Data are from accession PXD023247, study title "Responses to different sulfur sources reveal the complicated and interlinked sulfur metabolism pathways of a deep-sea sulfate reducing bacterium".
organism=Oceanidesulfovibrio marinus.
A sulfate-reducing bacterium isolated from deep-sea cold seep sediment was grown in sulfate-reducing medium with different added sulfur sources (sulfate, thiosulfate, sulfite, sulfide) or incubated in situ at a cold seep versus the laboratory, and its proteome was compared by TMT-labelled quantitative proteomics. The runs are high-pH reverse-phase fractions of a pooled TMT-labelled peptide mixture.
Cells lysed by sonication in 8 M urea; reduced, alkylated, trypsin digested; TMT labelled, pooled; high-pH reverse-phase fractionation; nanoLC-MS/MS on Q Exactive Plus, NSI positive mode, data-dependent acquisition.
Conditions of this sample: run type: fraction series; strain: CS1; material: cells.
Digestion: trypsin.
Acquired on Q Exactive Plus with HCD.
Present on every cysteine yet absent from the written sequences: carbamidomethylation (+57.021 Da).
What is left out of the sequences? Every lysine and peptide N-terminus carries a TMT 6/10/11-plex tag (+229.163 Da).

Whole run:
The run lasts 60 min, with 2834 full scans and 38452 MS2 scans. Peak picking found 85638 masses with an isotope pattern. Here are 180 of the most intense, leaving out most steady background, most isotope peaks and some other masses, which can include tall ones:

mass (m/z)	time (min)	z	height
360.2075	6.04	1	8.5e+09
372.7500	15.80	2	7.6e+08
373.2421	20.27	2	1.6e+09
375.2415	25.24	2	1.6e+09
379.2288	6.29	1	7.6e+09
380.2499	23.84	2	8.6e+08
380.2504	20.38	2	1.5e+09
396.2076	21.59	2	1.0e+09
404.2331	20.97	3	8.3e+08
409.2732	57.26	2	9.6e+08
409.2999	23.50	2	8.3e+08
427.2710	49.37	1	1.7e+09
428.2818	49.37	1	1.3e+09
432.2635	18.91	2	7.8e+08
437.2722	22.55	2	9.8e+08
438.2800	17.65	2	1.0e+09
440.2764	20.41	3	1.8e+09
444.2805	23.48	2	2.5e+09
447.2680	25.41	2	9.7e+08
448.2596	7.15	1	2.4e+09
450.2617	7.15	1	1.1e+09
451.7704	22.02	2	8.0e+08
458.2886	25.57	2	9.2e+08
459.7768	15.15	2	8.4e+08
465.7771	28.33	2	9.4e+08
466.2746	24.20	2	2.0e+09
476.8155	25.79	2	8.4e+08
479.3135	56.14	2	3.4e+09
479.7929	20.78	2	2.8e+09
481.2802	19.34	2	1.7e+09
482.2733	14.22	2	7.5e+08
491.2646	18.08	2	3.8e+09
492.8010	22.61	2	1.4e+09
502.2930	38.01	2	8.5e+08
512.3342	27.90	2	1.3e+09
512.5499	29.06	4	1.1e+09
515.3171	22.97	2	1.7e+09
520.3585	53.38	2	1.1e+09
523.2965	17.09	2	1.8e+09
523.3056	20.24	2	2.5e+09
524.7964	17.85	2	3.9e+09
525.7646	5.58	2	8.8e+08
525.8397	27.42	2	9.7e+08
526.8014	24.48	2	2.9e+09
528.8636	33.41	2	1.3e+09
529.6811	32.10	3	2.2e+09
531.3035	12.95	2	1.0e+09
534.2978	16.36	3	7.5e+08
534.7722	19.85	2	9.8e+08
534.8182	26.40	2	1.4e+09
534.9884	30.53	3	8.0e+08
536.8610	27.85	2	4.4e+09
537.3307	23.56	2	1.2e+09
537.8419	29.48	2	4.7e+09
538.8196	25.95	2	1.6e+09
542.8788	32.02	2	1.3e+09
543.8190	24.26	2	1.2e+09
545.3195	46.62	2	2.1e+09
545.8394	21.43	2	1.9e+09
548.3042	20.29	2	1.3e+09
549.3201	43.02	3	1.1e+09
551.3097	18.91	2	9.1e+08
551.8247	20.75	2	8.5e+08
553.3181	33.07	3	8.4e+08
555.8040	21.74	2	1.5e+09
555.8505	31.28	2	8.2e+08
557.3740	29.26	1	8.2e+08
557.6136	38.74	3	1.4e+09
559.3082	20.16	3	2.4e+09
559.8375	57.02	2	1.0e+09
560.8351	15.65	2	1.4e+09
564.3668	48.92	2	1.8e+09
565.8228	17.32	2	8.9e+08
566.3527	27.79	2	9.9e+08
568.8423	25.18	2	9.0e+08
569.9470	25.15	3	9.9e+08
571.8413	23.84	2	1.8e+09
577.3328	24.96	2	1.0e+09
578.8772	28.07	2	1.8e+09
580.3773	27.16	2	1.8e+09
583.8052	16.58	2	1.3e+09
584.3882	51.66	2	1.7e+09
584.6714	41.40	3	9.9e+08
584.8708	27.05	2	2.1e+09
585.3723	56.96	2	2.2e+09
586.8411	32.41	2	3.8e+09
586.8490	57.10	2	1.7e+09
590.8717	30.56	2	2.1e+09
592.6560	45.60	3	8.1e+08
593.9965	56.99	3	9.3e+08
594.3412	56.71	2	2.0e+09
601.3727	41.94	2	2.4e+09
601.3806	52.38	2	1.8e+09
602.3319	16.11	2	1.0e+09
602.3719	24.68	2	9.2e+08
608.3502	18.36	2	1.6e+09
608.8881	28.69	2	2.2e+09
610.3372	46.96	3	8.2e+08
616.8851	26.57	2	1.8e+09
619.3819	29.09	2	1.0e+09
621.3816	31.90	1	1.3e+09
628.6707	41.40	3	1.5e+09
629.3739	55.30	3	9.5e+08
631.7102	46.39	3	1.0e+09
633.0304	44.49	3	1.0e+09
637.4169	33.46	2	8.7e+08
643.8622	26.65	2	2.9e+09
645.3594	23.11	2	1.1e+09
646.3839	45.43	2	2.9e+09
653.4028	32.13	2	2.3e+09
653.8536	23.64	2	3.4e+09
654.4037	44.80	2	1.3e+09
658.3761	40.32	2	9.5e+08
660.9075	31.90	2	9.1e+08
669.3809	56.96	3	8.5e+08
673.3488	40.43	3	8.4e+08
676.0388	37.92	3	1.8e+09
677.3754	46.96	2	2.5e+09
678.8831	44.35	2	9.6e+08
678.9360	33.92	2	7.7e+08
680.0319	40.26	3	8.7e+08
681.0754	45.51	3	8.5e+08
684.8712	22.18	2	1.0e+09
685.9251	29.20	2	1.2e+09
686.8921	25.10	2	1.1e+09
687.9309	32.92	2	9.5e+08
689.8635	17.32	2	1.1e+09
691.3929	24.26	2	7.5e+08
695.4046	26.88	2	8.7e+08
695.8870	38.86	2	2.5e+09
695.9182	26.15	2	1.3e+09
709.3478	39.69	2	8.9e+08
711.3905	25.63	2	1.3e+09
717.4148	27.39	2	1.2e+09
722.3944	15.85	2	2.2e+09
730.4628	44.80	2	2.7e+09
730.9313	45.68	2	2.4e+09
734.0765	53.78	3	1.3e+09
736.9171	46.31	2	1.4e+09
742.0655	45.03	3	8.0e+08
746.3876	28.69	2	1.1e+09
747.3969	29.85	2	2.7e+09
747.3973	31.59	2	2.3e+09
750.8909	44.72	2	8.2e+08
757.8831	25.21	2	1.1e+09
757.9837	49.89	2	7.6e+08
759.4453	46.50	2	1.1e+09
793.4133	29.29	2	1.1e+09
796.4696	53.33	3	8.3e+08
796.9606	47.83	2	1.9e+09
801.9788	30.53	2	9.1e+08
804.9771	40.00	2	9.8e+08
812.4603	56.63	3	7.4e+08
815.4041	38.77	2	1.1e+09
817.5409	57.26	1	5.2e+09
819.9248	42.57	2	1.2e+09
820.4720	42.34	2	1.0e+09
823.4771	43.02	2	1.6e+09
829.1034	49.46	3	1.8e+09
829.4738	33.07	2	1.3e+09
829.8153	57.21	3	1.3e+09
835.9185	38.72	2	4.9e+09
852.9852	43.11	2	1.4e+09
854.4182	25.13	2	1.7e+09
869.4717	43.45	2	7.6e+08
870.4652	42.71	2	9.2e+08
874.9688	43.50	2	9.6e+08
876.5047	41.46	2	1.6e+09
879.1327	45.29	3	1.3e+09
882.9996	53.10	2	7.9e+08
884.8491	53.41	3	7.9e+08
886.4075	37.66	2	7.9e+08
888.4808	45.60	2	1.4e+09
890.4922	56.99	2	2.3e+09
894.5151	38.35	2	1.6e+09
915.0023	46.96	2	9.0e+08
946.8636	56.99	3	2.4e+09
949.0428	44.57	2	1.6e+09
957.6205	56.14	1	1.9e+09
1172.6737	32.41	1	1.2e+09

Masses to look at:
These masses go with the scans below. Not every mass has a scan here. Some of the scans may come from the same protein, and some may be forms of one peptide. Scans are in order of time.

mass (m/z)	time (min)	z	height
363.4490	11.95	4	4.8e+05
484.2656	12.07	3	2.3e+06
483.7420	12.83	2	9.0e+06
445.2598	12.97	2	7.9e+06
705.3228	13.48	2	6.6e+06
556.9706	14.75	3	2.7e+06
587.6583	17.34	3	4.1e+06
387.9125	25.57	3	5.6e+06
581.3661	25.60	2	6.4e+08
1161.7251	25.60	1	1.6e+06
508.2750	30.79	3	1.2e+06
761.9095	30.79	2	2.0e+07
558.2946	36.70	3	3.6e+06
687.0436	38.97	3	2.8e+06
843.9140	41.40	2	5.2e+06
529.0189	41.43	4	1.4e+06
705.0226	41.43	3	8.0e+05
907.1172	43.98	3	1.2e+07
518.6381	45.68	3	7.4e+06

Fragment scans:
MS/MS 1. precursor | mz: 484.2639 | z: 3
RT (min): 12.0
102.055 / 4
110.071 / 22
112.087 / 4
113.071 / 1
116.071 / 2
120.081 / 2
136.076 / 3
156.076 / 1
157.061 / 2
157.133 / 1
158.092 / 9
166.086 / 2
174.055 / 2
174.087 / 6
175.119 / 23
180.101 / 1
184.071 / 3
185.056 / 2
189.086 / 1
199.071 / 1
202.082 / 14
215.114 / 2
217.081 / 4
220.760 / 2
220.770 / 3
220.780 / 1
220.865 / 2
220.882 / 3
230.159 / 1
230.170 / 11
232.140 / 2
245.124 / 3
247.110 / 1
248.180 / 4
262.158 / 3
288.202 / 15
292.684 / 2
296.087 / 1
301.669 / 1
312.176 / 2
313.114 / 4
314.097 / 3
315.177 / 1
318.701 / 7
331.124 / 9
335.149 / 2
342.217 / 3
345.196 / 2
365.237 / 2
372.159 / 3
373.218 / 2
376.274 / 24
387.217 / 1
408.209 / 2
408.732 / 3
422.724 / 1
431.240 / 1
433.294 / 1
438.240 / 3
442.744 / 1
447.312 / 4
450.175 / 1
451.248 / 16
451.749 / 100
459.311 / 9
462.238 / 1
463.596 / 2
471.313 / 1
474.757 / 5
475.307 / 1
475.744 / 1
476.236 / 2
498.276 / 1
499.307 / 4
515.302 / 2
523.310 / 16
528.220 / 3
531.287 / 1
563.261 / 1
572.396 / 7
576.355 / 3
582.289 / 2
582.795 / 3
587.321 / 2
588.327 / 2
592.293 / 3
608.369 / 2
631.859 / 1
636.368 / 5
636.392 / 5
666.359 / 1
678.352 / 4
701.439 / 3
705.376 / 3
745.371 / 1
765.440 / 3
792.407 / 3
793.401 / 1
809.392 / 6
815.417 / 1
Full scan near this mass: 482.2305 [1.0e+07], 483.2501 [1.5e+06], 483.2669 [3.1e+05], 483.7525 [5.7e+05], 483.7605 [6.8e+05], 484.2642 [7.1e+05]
Putative peptide: PTAHHFQDIR (prob. 98%)
Protein: Zinc dependent phospholipase C (E8L03_11540, A0ABX6NG27)
Marked peaks:
451.749  b(6)-H2O++
175.119  y(1)+
110.071  immonium H
288.202  y(2)+
230.170  intact tag
158.092  y(1)-NH3+
636.368  b(4)+
112.087  immonium R-NH3
678.352  y(5)+
499.307  b(3)+
528.220  internal HFQD
608.369  a(4)+
408.209  y(6)++
120.081  immonium F
582.289  b(8)++
387.217  b(5)++
471.313  a(3)+
815.417  y(6)+
531.287  y(4)+

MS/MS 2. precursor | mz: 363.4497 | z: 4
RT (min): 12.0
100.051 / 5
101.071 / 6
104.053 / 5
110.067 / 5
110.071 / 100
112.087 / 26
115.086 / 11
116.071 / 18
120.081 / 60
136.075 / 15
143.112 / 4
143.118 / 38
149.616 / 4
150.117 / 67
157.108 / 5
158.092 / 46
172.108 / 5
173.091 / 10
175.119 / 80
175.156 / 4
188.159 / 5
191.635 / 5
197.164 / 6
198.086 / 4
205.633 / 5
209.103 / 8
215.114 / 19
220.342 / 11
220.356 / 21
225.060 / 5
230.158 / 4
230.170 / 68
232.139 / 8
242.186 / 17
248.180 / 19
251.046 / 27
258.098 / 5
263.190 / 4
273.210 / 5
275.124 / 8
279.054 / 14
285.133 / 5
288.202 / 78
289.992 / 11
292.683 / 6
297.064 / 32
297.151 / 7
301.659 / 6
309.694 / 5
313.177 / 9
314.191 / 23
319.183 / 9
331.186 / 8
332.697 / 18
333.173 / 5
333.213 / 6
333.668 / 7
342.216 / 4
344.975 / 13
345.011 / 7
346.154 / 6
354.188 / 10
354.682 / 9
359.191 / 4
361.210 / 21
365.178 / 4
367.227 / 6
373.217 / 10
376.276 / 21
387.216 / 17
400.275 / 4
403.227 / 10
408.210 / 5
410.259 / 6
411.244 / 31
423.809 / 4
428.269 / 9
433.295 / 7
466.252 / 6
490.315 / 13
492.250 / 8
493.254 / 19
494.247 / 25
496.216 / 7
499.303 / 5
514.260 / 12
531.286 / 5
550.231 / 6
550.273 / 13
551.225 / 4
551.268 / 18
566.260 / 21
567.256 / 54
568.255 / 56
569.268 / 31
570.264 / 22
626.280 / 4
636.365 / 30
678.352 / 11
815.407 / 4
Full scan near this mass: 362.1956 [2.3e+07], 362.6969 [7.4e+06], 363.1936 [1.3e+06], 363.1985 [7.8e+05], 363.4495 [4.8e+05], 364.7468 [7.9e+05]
The same neutral mass as scan 1, at another charge and at about the same time. Recurring here: that scan's b(4)+, b(5)++, y(1)+, y(2)+, y(4)+, y(5)+, y(6)+ and y(6)++.
Putative peptide: PTAHHFQDIR (prob. 99%)
Protein: Zinc dependent phospholipase C (E8L03_11540, A0ABX6NG27)
Marked peaks:
110.071  immonium H
175.119  y(1)+
288.202  y(2)+
230.170  intact tag
120.081  immonium F
158.092  y(1)-NH3+
636.365  b(4)+
112.087  immonium R-NH3
387.216  b(5)++
514.260  y(4)-NH3+
678.352  y(5)+
403.227  y(3)+
428.269  b(2)+
410.259  b(2)-H2O+
101.071  immonium Q
531.286  y(4)+
157.108  y(1)-H2O+
408.210  y(6)++
499.303  b(3)+
815.407  y(6)+
400.275  a(2)+
359.191  p-NH3++++

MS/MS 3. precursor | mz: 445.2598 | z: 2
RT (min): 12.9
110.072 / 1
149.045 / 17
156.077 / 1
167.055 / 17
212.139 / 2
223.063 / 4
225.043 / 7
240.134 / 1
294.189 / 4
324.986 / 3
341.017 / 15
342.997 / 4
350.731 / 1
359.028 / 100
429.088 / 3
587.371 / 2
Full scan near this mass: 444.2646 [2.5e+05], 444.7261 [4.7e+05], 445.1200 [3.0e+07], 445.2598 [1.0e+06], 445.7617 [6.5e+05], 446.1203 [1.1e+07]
Putative peptide: unknown

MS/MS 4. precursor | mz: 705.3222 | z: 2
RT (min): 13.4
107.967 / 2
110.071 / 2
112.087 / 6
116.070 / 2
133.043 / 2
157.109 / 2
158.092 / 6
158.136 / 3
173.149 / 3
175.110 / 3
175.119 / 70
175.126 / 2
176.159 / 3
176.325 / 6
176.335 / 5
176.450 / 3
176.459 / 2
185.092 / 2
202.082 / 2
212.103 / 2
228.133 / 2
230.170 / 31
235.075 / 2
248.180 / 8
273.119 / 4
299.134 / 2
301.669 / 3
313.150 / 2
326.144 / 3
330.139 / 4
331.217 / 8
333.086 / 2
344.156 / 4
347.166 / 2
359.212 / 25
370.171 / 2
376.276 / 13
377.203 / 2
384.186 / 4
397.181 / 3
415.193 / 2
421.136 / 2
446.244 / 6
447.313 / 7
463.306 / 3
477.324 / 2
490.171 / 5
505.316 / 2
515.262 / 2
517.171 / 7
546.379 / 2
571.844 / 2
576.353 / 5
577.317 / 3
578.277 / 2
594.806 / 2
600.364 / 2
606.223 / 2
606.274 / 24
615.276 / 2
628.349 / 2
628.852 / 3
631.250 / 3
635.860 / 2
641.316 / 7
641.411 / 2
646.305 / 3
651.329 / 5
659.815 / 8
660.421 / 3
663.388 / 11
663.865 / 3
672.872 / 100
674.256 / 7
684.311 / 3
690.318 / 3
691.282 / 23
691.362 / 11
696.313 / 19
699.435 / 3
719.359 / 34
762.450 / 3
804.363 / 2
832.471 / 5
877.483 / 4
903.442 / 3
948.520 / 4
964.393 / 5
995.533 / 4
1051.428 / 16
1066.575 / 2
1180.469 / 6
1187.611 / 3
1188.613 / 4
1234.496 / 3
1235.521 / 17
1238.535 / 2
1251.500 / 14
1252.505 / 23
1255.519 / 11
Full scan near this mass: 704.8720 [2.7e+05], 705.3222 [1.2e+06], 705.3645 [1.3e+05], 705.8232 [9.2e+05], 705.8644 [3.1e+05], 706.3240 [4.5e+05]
Putative peptide: ESCIPSCGDR (prob. 99%)
Protein: Glycosyltransferase family 2 protein (E8L03_11220, A0ABX6NIM3)
Marked peaks:
175.119  y(1)+
719.359  b(4)+
230.170  intact tag
359.212  b(1)+
606.274  b(3)+
691.282  y(6)+
696.313  p-H2O++
1235.521  b(9)+
1051.428  y(9)+
691.362  a(4)+
331.217  a(1)+
674.256  y(6)-NH3+
517.171  internal PSCGD
446.244  b(2)+
112.087  immonium R-NH3
158.092  y(1)-NH3+
964.393  y(8)+
490.171  y(4)-NH3+
273.119  y(2)-NH3+
330.139  y(3)-NH3+
903.442  b(6)+
133.043  immonium C(cam)
804.363  y(7)+
347.166  y(3)+
157.109  y(1)-H2O+
333.086  internal CGD
578.277  a(3)+

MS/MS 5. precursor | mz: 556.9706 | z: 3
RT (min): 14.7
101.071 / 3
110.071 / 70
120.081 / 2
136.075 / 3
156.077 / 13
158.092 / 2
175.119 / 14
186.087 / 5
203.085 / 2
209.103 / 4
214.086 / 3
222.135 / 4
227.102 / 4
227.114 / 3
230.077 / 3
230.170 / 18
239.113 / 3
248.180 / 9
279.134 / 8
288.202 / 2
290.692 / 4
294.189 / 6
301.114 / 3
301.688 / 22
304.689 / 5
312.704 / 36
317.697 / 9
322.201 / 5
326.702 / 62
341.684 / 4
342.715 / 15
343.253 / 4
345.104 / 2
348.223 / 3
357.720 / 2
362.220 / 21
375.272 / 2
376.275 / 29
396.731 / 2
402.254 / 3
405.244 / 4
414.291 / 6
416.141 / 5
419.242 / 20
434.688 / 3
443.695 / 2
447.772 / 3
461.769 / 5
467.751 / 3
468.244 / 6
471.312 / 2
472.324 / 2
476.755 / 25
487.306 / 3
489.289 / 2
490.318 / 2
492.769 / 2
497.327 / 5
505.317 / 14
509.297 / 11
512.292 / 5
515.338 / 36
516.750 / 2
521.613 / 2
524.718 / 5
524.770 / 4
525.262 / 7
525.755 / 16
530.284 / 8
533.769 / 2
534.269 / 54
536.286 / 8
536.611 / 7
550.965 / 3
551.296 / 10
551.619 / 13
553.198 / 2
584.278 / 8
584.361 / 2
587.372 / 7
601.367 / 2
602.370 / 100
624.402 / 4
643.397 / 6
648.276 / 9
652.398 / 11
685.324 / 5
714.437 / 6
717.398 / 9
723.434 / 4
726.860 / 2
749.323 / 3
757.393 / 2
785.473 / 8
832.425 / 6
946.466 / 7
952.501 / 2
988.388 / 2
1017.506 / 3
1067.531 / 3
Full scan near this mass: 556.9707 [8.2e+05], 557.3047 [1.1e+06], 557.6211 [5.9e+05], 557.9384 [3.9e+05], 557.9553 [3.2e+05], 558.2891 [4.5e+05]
Putative peptide: IATHANDDPEK (prob. 99%)
Protein: Multidrug transporter (DQK91_16395, A0A6P1ZCX5)
Marked peaks:
602.370  y(3)+
110.071  immonium H
326.702  b(4)++
534.269  b(8)++
515.338  b(3)+
376.275  y(1)+
476.755  b(7)++
301.688  y(3)++
362.220  b(5)++
419.242  b(6)++
230.170  intact tag
525.755  b(8)-NH3++
505.317  y(2)+
652.398  b(4)+
551.296  p-NH3+++
317.697  b(4)-H2O++
717.398  y(4)+
525.262  b(8)-H2O++
946.466  y(6)+
414.291  b(2)+
832.425  y(5)+
468.244  b(7)-NH3++
186.087  internal AN
497.327  b(3)-H2O+
416.141  internal ANDD
343.253  b(1)+
723.434  b(5)+
209.103  internal HA
624.402  a(4)+
227.102  internal PE
1067.531  b(8)+
239.113  internal TH
301.114  internal AND
550.965  p-H2O+++
487.306  y(2)-H2O+
230.077  internal ND
467.751  b(7)-H2O++
1017.506  y(7)+
158.092  internal AN-CO
345.104  internal NDD
584.361  y(3)-H2O+
952.501  b(7)+

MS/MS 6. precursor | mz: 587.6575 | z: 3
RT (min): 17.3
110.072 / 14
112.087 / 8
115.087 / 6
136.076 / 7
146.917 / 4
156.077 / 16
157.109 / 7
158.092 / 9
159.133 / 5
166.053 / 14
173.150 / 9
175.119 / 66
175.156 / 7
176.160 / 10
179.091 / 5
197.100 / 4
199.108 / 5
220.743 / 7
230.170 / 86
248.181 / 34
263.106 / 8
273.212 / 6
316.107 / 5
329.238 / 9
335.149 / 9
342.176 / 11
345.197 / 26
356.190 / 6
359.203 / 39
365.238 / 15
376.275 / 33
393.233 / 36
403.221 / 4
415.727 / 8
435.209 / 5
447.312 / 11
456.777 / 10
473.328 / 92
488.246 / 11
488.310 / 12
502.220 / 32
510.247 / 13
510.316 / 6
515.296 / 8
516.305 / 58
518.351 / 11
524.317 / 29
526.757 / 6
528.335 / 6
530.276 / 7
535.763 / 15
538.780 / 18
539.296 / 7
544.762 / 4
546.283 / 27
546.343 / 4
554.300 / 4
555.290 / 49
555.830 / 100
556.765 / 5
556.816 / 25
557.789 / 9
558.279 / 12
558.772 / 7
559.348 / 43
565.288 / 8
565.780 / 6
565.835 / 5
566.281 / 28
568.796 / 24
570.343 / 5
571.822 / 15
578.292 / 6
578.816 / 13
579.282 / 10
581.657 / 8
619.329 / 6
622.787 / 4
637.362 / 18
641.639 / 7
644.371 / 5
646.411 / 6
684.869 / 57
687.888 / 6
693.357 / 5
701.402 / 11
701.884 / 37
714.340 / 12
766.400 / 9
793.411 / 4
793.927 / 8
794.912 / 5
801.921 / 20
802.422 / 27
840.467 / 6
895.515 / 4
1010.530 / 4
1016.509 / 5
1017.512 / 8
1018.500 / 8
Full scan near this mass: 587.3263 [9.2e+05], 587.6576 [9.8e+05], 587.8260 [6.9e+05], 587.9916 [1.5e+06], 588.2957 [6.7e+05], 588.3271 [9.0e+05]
Putative peptide: YPEAKPEEPSR (prob. 98%)
Protein: Glycosyltransferase family 1 protein (DQK91_05445, A0A6P1ZP45)
Marked peaks:
230.170  intact tag
175.119  y(1)+
684.869  y(10)++
359.203  y(3)+
701.884  b(8)++
393.233  b(1)+
524.317  b(5)++
637.362  b(7)++
571.822  y(8)++
365.238  a(1)+
714.340  y(6)+
342.176  y(3)-NH3+
488.246  y(4)+
158.092  y(1)-NH3+
112.087  immonium R-NH3
793.927  b(10)++
581.657  p-H2O+++
136.076  immonium Y
157.109  y(1)-H2O+
619.329  b(3)+

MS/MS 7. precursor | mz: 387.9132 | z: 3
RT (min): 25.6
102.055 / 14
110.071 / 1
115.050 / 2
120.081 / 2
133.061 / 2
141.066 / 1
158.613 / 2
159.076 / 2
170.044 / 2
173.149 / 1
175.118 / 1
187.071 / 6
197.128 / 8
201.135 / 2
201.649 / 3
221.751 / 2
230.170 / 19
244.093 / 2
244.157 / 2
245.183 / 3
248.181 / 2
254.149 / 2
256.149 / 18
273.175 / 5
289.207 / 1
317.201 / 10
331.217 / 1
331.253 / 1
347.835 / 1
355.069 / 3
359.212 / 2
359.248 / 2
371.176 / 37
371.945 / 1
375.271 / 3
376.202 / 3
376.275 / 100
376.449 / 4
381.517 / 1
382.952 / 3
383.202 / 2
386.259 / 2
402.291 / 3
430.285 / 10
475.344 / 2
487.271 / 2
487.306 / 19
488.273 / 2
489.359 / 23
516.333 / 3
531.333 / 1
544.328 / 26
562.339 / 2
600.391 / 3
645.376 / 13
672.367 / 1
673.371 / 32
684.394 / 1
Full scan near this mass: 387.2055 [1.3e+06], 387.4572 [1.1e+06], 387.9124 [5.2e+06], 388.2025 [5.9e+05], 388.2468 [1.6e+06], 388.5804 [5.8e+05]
Putative peptide: SLGGEIK (prob. 98%)
Protein: Multidrug transporter (DQK91_16395, A0A6P1ZCX5)
Marked peaks:
376.275  y(1)+
673.371  b(5)+
544.328  b(4)+
489.359  y(2)+
230.170  intact tag
487.306  b(3)+
102.055  immonium E
645.376  a(5)+
430.285  b(2)+
317.201  b(1)+
187.071  internal GE
245.183  y(2)++
402.291  a(2)+
516.333  a(4)+
600.391  y(3)-H2O+
244.093  internal GGE
359.248  y(1)-NH3+
159.076  internal GE-CO
115.050  internal GG
289.207  a(1)+

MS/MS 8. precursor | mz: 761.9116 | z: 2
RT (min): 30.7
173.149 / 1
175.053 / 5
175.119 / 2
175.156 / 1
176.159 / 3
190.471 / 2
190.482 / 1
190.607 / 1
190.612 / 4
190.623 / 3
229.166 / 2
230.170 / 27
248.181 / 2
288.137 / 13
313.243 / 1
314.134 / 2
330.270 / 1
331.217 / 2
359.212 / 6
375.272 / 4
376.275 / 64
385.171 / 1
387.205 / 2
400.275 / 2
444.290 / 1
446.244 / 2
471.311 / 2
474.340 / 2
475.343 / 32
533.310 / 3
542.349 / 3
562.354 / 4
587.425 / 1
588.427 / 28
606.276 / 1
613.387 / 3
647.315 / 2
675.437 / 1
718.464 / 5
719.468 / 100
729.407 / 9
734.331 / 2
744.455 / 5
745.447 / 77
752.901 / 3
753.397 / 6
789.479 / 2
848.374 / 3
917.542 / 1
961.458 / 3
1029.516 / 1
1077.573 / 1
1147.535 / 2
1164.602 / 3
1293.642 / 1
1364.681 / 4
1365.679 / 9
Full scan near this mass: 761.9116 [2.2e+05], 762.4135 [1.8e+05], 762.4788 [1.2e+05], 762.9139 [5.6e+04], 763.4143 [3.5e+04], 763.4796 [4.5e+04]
Putative peptide: ESCGANLWK (prob. 99%)
Protein: Zinc dependent phospholipase C (E8L03_11540, A0ABX6NG27)
Marked peaks:
376.275  y(1)+
230.170  intact tag
359.212  b(1)+
753.397  p-NH3++
562.354  y(2)+
752.901  p-H2O++
961.458  b(7)+
1164.602  y(8)+
848.374  b(6)+
331.217  a(1)+
446.244  b(2)+
734.331  b(5)+
1147.535  b(8)+
789.479  y(4)+
606.276  b(3)+
675.437  y(3)+
917.542  y(6)+
1077.573  y(7)+

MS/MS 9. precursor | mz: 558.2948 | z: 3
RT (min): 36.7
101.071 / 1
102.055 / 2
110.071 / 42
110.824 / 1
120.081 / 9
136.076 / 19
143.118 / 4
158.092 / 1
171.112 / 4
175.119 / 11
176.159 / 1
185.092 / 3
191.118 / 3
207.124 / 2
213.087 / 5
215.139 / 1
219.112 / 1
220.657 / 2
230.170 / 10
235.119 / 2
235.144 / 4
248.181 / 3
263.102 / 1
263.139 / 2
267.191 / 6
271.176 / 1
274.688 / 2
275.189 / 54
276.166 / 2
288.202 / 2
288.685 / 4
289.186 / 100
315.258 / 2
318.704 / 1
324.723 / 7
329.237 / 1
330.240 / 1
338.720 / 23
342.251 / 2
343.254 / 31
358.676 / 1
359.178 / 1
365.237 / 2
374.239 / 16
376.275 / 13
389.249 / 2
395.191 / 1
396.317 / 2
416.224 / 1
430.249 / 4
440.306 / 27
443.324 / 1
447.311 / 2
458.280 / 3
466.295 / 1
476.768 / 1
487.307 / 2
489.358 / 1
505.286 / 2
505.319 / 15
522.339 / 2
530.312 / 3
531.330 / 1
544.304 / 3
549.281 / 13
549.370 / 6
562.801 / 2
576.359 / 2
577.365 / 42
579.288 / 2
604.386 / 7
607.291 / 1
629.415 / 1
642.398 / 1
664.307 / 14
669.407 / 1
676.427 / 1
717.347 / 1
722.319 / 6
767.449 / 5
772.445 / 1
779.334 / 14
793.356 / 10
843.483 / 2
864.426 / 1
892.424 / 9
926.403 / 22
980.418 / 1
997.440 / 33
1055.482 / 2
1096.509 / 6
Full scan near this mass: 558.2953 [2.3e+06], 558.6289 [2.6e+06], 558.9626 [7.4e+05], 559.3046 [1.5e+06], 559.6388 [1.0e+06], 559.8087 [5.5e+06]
Putative peptide: LPHVAFDDCTLR (prob. 99%)
Protein: Uncharacterized protein (E8L03_20420, A0ABX6NKD2)
Marked peaks:
289.186  b(3)++
577.365  b(3)+
110.071  immonium H
997.440  y(8)+
343.254  b(1)+
440.306  b(2)+
338.720  b(4)++
926.403  y(7)+
374.239  b(5)++
664.307  y(5)+
779.334  y(6)+
549.281  y(4)+
175.119  y(1)+
230.170  intact tag
120.081  immonium F
1096.509  y(9)+
549.370  a(3)+
143.118  internal VA-CO
171.112  internal VA
191.118  internal AF-CO
315.258  a(1)+
288.202  y(2)+
235.119  internal PH
562.801  b(8)++
365.237  b(5)-H2O++
207.124  internal PH-CO
389.249  y(3)+
505.286  b(7)++
158.092  y(1)-NH3+
271.176  y(2)-NH3+
219.112  internal AF
263.102  internal FD
676.427  b(4)+
980.418  y(8)-NH3+
215.139  internal TL

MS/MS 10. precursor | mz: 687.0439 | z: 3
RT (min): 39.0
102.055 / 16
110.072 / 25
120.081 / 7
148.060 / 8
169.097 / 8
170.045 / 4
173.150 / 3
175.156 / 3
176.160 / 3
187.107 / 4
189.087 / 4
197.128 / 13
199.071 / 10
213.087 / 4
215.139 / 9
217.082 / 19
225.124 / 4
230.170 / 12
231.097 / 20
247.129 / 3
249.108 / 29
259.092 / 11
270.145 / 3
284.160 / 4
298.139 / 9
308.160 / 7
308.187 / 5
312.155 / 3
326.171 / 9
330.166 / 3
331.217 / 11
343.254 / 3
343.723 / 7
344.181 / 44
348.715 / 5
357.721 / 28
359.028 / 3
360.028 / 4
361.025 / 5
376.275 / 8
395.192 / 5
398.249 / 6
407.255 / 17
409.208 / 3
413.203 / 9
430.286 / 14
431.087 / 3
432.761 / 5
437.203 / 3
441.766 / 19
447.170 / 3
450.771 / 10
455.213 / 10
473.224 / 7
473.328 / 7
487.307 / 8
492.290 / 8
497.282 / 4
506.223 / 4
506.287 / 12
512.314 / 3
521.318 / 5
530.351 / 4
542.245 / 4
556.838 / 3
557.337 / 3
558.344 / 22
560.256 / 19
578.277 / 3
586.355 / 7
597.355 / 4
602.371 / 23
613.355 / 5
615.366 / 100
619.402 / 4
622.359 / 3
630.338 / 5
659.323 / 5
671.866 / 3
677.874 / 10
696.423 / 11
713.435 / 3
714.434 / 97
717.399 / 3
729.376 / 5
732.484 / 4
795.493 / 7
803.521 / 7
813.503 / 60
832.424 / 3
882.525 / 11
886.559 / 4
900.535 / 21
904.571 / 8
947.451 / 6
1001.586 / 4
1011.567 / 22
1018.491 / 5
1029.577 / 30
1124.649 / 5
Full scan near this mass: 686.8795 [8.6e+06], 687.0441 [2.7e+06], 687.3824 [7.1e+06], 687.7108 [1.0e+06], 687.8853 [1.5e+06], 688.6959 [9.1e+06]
Relative to scan 5, the neutral mass is about 390.22 Da heavier. Shared peaks include scan 5's b(1)+, y(1)+, y(3)+, y(4)+ and y(5)+. Moved by the same mass, divided by the ion's charge: scan 5's b(7)++ to 671.866 (b(10)++ here), b(8)++ to 729.376 (b(11)++ here).
Putative peptide: ILYIATHAN(deam)DDPEK (prob. 90%)
Protein: Multidrug transporter (DQK91_16395, A0A6P1ZCX5)
Marked peaks:
110.072  immonium H
602.371  y(3)+
102.055  immonium E
230.170  intact tag
376.275  y(1)+
487.307  y(2)-H2O+
904.571  b(6)+
803.521  b(5)+
947.451  y(6)+
521.318  b(7)++
729.376  b(11)++
1018.491  y(7)+
732.484  b(4)+
619.402  b(3)+
886.559  b(6)-H2O+
557.337  b(8)++ iso1
717.399  y(4)+
556.838  b(8)++
512.314  b(7)-H2O++
671.866  b(10)++
578.277  y(8)++
343.254  b(1)+
832.424  y(5)+

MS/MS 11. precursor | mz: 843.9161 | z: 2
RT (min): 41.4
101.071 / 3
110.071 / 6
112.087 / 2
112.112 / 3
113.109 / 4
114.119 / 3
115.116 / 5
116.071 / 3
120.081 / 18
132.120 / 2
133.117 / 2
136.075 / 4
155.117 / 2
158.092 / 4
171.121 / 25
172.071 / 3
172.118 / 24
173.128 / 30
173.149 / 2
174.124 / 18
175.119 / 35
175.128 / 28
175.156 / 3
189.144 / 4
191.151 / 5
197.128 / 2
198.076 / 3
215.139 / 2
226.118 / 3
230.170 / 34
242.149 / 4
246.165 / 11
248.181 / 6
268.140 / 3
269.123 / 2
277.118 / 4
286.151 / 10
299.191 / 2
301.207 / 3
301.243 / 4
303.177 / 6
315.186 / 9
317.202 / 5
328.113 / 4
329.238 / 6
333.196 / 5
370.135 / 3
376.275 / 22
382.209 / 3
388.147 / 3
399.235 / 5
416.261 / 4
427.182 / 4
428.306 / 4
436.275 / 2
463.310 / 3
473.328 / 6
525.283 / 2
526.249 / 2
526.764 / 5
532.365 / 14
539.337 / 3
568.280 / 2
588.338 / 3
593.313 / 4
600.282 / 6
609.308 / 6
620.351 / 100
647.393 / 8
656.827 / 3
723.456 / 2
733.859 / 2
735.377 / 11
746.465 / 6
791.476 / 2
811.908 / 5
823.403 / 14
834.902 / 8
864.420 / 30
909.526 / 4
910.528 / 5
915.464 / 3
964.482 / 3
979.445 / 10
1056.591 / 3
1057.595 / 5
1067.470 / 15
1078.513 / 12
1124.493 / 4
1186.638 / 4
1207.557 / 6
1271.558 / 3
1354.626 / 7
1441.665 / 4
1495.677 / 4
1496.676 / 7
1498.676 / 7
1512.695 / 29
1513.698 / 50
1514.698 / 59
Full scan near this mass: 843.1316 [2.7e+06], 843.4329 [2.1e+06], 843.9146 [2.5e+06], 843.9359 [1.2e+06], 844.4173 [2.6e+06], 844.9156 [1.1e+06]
Putative peptide: none found

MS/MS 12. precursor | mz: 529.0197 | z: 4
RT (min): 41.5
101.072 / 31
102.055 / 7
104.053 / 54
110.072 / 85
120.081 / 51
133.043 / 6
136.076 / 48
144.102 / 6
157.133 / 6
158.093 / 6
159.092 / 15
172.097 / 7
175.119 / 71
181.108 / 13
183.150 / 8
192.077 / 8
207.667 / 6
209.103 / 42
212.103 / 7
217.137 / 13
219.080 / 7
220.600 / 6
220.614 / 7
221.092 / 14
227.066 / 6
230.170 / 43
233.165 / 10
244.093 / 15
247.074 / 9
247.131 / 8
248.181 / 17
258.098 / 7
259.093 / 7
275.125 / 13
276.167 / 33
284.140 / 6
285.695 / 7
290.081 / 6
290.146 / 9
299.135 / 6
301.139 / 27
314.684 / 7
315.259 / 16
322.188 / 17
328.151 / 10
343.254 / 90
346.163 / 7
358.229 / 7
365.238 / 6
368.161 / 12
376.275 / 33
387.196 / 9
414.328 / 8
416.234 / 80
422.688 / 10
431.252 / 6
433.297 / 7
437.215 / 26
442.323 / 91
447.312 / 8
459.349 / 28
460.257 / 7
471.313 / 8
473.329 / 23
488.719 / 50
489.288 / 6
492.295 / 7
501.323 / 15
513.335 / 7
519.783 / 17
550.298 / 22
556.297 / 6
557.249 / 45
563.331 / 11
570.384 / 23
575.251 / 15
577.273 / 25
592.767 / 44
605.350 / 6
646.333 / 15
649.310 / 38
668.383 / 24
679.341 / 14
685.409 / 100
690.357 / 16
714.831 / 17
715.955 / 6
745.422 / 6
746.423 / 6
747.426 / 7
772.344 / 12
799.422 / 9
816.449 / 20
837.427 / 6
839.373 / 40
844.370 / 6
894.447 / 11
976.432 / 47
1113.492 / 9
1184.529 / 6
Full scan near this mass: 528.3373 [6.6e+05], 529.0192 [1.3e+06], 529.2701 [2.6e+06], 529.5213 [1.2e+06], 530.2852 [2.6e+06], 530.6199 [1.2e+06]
Putative peptide: IVQDMIAHHCELFDR (prob. 99%)
Protein: Zinc dependent phospholipase C (E8L03_11540, A0ABX6NG27)
Marked peaks:
685.409  b(4)+
442.323  b(2)+
343.254  b(1)+
110.072  immonium H
175.119  y(1)+
104.053  immonium M
120.081  immonium F
488.719  y(7)++
976.432  y(7)+
557.249  y(8)++
592.767  y(9)++
230.170  intact tag
209.103  internal AH
839.373  y(6)+
649.310  y(10)++
101.072  immonium Q
437.215  y(3)+
668.383  b(4)-NH3+
570.384  b(3)+
550.298  y(4)+
816.449  b(5)+
714.831  y(11)++
322.188  internal IAH
315.259  a(1)+
244.093  internal QD
679.341  y(5)+
181.108  internal AH-CO
275.125  internal HH
772.344  y(12)++
290.146  y(2)+
247.074  internal DM
1113.492  y(8)+
799.422  b(5)-NH3+
247.131  internal HH-CO
414.328  a(2)+
102.055  immonium E
219.080  internal DM-CO
346.163  internal AHH
158.093  y(1)-NH3+
1184.529  y(9)+
133.043  immonium C(cam)
290.081  internal CE

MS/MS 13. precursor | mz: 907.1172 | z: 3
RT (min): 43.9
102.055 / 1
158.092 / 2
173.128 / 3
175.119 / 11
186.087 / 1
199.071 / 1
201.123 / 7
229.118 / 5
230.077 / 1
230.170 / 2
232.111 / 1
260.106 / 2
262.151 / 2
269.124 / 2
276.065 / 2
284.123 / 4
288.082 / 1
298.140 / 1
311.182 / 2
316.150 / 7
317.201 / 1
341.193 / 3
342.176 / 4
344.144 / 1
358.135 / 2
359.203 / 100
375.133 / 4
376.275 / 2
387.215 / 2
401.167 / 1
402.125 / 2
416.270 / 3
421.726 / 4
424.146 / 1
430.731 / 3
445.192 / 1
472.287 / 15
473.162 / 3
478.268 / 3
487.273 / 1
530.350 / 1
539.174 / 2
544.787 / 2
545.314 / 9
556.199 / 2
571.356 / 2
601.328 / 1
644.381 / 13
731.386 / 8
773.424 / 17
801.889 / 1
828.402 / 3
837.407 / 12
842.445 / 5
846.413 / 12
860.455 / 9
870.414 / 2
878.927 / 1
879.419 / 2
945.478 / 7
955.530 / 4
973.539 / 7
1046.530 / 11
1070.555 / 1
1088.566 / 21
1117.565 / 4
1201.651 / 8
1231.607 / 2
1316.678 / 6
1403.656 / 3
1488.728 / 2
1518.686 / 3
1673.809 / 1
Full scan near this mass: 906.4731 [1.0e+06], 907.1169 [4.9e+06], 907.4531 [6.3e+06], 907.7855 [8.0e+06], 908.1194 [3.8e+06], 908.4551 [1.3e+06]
Putative peptide: SVEVESLDIDGDNATVDCVIPSR (prob. 99%)
Protein: SnoaL-like domain-containing protein (DQK91_06425, A0A6P1ZIA6)
Marked peaks:
359.203  y(3)+
1088.566  b(8)+
773.424  b(5)+
472.287  y(4)+
644.381  b(4)+
846.413  y(7)+
1046.530  y(9)+
175.119  y(1)+
860.455  b(6)+
545.314  b(3)+
731.386  y(6)+
1201.651  b(9)+
316.150  internal VES
945.478  y(8)+
973.539  b(7)+
201.123  internal SL
1316.678  b(10)+
842.445  b(6)-H2O+
229.118  internal VE
342.176  y(3)-NH3+
955.530  b(7)-H2O+
375.133  internal VDC
1117.565  y(10)+
341.193  y(3)-H2O+
416.270  b(2)+
173.128  internal SL-CO
1403.656  y(13)+
1518.686  y(14)+
828.402  y(7)-H2O+
1488.728  b(12)+
230.170  intact tag
276.065  internal DC
358.135  internal GDNA
262.151  y(2)+
1231.607  y(11)+
571.356  y(5)+
402.125  internal DGDN
260.106  internal CV
158.092  y(1)-NH3+
186.087  internal NA
344.144  internal DID
288.082  internal DGD
232.111  internal CV-CO
102.055  immonium E
401.167  internal DIDG
445.192  internal EVES
317.201  b(1)+
298.140  internal VES-H2O
1070.555  b(8)-H2O+
230.077  internal DN
1673.809  b(14)+

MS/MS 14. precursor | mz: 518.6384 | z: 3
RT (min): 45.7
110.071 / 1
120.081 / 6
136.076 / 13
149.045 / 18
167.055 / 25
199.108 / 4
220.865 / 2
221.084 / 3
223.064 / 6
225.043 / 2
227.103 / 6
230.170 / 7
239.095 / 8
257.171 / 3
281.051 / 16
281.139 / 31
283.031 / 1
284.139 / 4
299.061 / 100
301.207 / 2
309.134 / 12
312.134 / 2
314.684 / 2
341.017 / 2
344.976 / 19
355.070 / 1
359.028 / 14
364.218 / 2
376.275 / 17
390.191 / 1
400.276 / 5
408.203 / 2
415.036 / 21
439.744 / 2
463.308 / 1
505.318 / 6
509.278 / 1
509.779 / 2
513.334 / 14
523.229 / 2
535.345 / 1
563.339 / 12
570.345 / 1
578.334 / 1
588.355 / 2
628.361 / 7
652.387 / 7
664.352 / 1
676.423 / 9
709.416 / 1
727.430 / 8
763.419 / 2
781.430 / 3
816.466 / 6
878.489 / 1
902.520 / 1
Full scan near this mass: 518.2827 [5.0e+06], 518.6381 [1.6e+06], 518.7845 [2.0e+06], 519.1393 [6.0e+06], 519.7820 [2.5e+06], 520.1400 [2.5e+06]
Putative peptide: AVYLPEFEK (prob. 99%)
Protein: Uncharacterized protein (E8L03_11095, A0ABX6NFP9)
Marked peaks:
376.275  y(1)+
136.076  immonium Y
563.339  b(3)+
676.423  b(4)+
230.170  intact tag
652.387  y(3)+
120.081  immonium F
505.318  y(2)+
400.276  b(2)+
781.430  y(4)+
439.744  y(5)++
763.419  y(4)-H2O+
301.207  b(1)+
878.489  y(5)+
902.520  b(6)+
535.345  a(3)+

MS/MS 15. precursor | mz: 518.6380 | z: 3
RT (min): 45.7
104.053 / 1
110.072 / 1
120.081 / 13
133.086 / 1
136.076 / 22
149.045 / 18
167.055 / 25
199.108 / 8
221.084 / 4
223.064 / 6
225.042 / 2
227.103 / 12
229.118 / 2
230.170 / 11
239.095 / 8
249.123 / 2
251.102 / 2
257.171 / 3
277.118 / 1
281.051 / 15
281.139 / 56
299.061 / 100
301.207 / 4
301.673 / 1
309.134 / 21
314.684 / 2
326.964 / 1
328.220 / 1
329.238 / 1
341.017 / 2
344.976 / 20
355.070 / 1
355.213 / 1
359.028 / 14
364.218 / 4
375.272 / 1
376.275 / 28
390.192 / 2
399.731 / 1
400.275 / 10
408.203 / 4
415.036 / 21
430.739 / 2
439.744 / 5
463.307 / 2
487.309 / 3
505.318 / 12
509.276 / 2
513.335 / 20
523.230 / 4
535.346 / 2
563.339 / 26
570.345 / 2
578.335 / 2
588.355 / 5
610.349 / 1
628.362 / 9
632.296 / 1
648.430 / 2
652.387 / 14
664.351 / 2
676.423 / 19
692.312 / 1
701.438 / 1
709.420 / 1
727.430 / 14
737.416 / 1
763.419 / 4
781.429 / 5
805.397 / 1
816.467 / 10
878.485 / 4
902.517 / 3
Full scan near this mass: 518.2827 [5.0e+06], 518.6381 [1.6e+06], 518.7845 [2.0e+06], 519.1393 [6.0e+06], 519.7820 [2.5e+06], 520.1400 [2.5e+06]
The same precursor as scan 14 and at about the same time. The peaks in common include that scan's b(4)+, b(6)+, y(1)+, y(2)+, y(3)+, y(4)+, y(5)+ and y(5)++.
Putative peptide: AVYLPEFEK (prob. 99%)
Protein: Uncharacterized protein (E8L03_11095, A0ABX6NFP9)
Marked peaks:
376.275  y(1)+
563.339  b(3)+
136.076  immonium Y
676.423  b(4)+
652.387  y(3)+
120.081  immonium F
505.318  y(2)+
230.170  intact tag
400.275  b(2)+
781.429  y(4)+
439.744  y(5)++
763.419  y(4)-H2O+
301.207  b(1)+
878.485  y(5)+
902.517  b(6)+
487.309  y(2)-H2O+
648.430  a(4)+
535.346  a(3)+
430.739  y(5)-H2O++

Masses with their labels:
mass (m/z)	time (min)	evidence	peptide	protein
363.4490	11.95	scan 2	PTAHHFQDIR	Zinc dependent phospholipase C (A0ABX6NG27)
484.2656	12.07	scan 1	PTAHHFQDIR	Zinc dependent phospholipase C (A0ABX6NG27)
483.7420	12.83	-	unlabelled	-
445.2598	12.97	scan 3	unlabelled	-
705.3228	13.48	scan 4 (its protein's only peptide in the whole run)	ESCIPSCGDR	Glycosyltransferase family 2 protein (A0ABX6NIM3) (rests on one peptide)
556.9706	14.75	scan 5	IATHANDDPEK	Multidrug transporter (A0A6P1ZCX5)
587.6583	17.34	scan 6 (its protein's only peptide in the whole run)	YPEAKPEEPSR	Glycosyltransferase family 1 protein (A0A6P1ZP45) (rests on one peptide)
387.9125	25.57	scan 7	SLGGEIK	Multidrug transporter (A0A6P1ZCX5)
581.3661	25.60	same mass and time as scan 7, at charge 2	SLGGEIK	Multidrug transporter (A0A6P1ZCX5)
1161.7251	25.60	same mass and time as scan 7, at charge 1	SLGGEIK	Multidrug transporter (A0A6P1ZCX5)
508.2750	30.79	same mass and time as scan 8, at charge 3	ESCGANLWK	Zinc dependent phospholipase C (A0ABX6NG27)
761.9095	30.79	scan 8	ESCGANLWK	Zinc dependent phospholipase C (A0ABX6NG27)
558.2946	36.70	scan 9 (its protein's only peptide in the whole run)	LPHVAFDDCTLR	Uncharacterized protein (A0ABX6NKD2) (rests on one peptide)
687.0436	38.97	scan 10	ILYIATHAN(deam)DDPEK	Multidrug transporter (A0A6P1ZCX5)
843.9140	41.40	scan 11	unlabelled	-
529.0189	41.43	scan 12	IVQDMIAHHCELFDR	Zinc dependent phospholipase C (A0ABX6NG27)
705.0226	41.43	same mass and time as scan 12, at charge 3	IVQDMIAHHCELFDR	Zinc dependent phospholipase C (A0ABX6NG27)
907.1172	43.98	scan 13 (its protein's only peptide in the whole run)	SVEVESLDIDGDNATVDCVIPSR	SnoaL-like domain-containing protein (A0A6P1ZIA6) (rests on one peptide)
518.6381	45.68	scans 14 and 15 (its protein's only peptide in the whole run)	AVYLPEFEK	Uncharacterized protein (A0ABX6NFP9) (rests on one peptide)

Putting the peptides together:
- Scans 1, 2, 8 and 12: 3 peptides of Zinc dependent phospholipase C (E8L03_11540, A0ABX6NG27). These scans cover residues 61-70, 107-121 and 183-191 of its 368 residues.
- Scans 5, 7 and 10: 3 peptides of Multidrug transporter (DQK91_16395, A0A6P1ZCX5). These scans cover residues 8-21 and 77-83 of its 124 residues.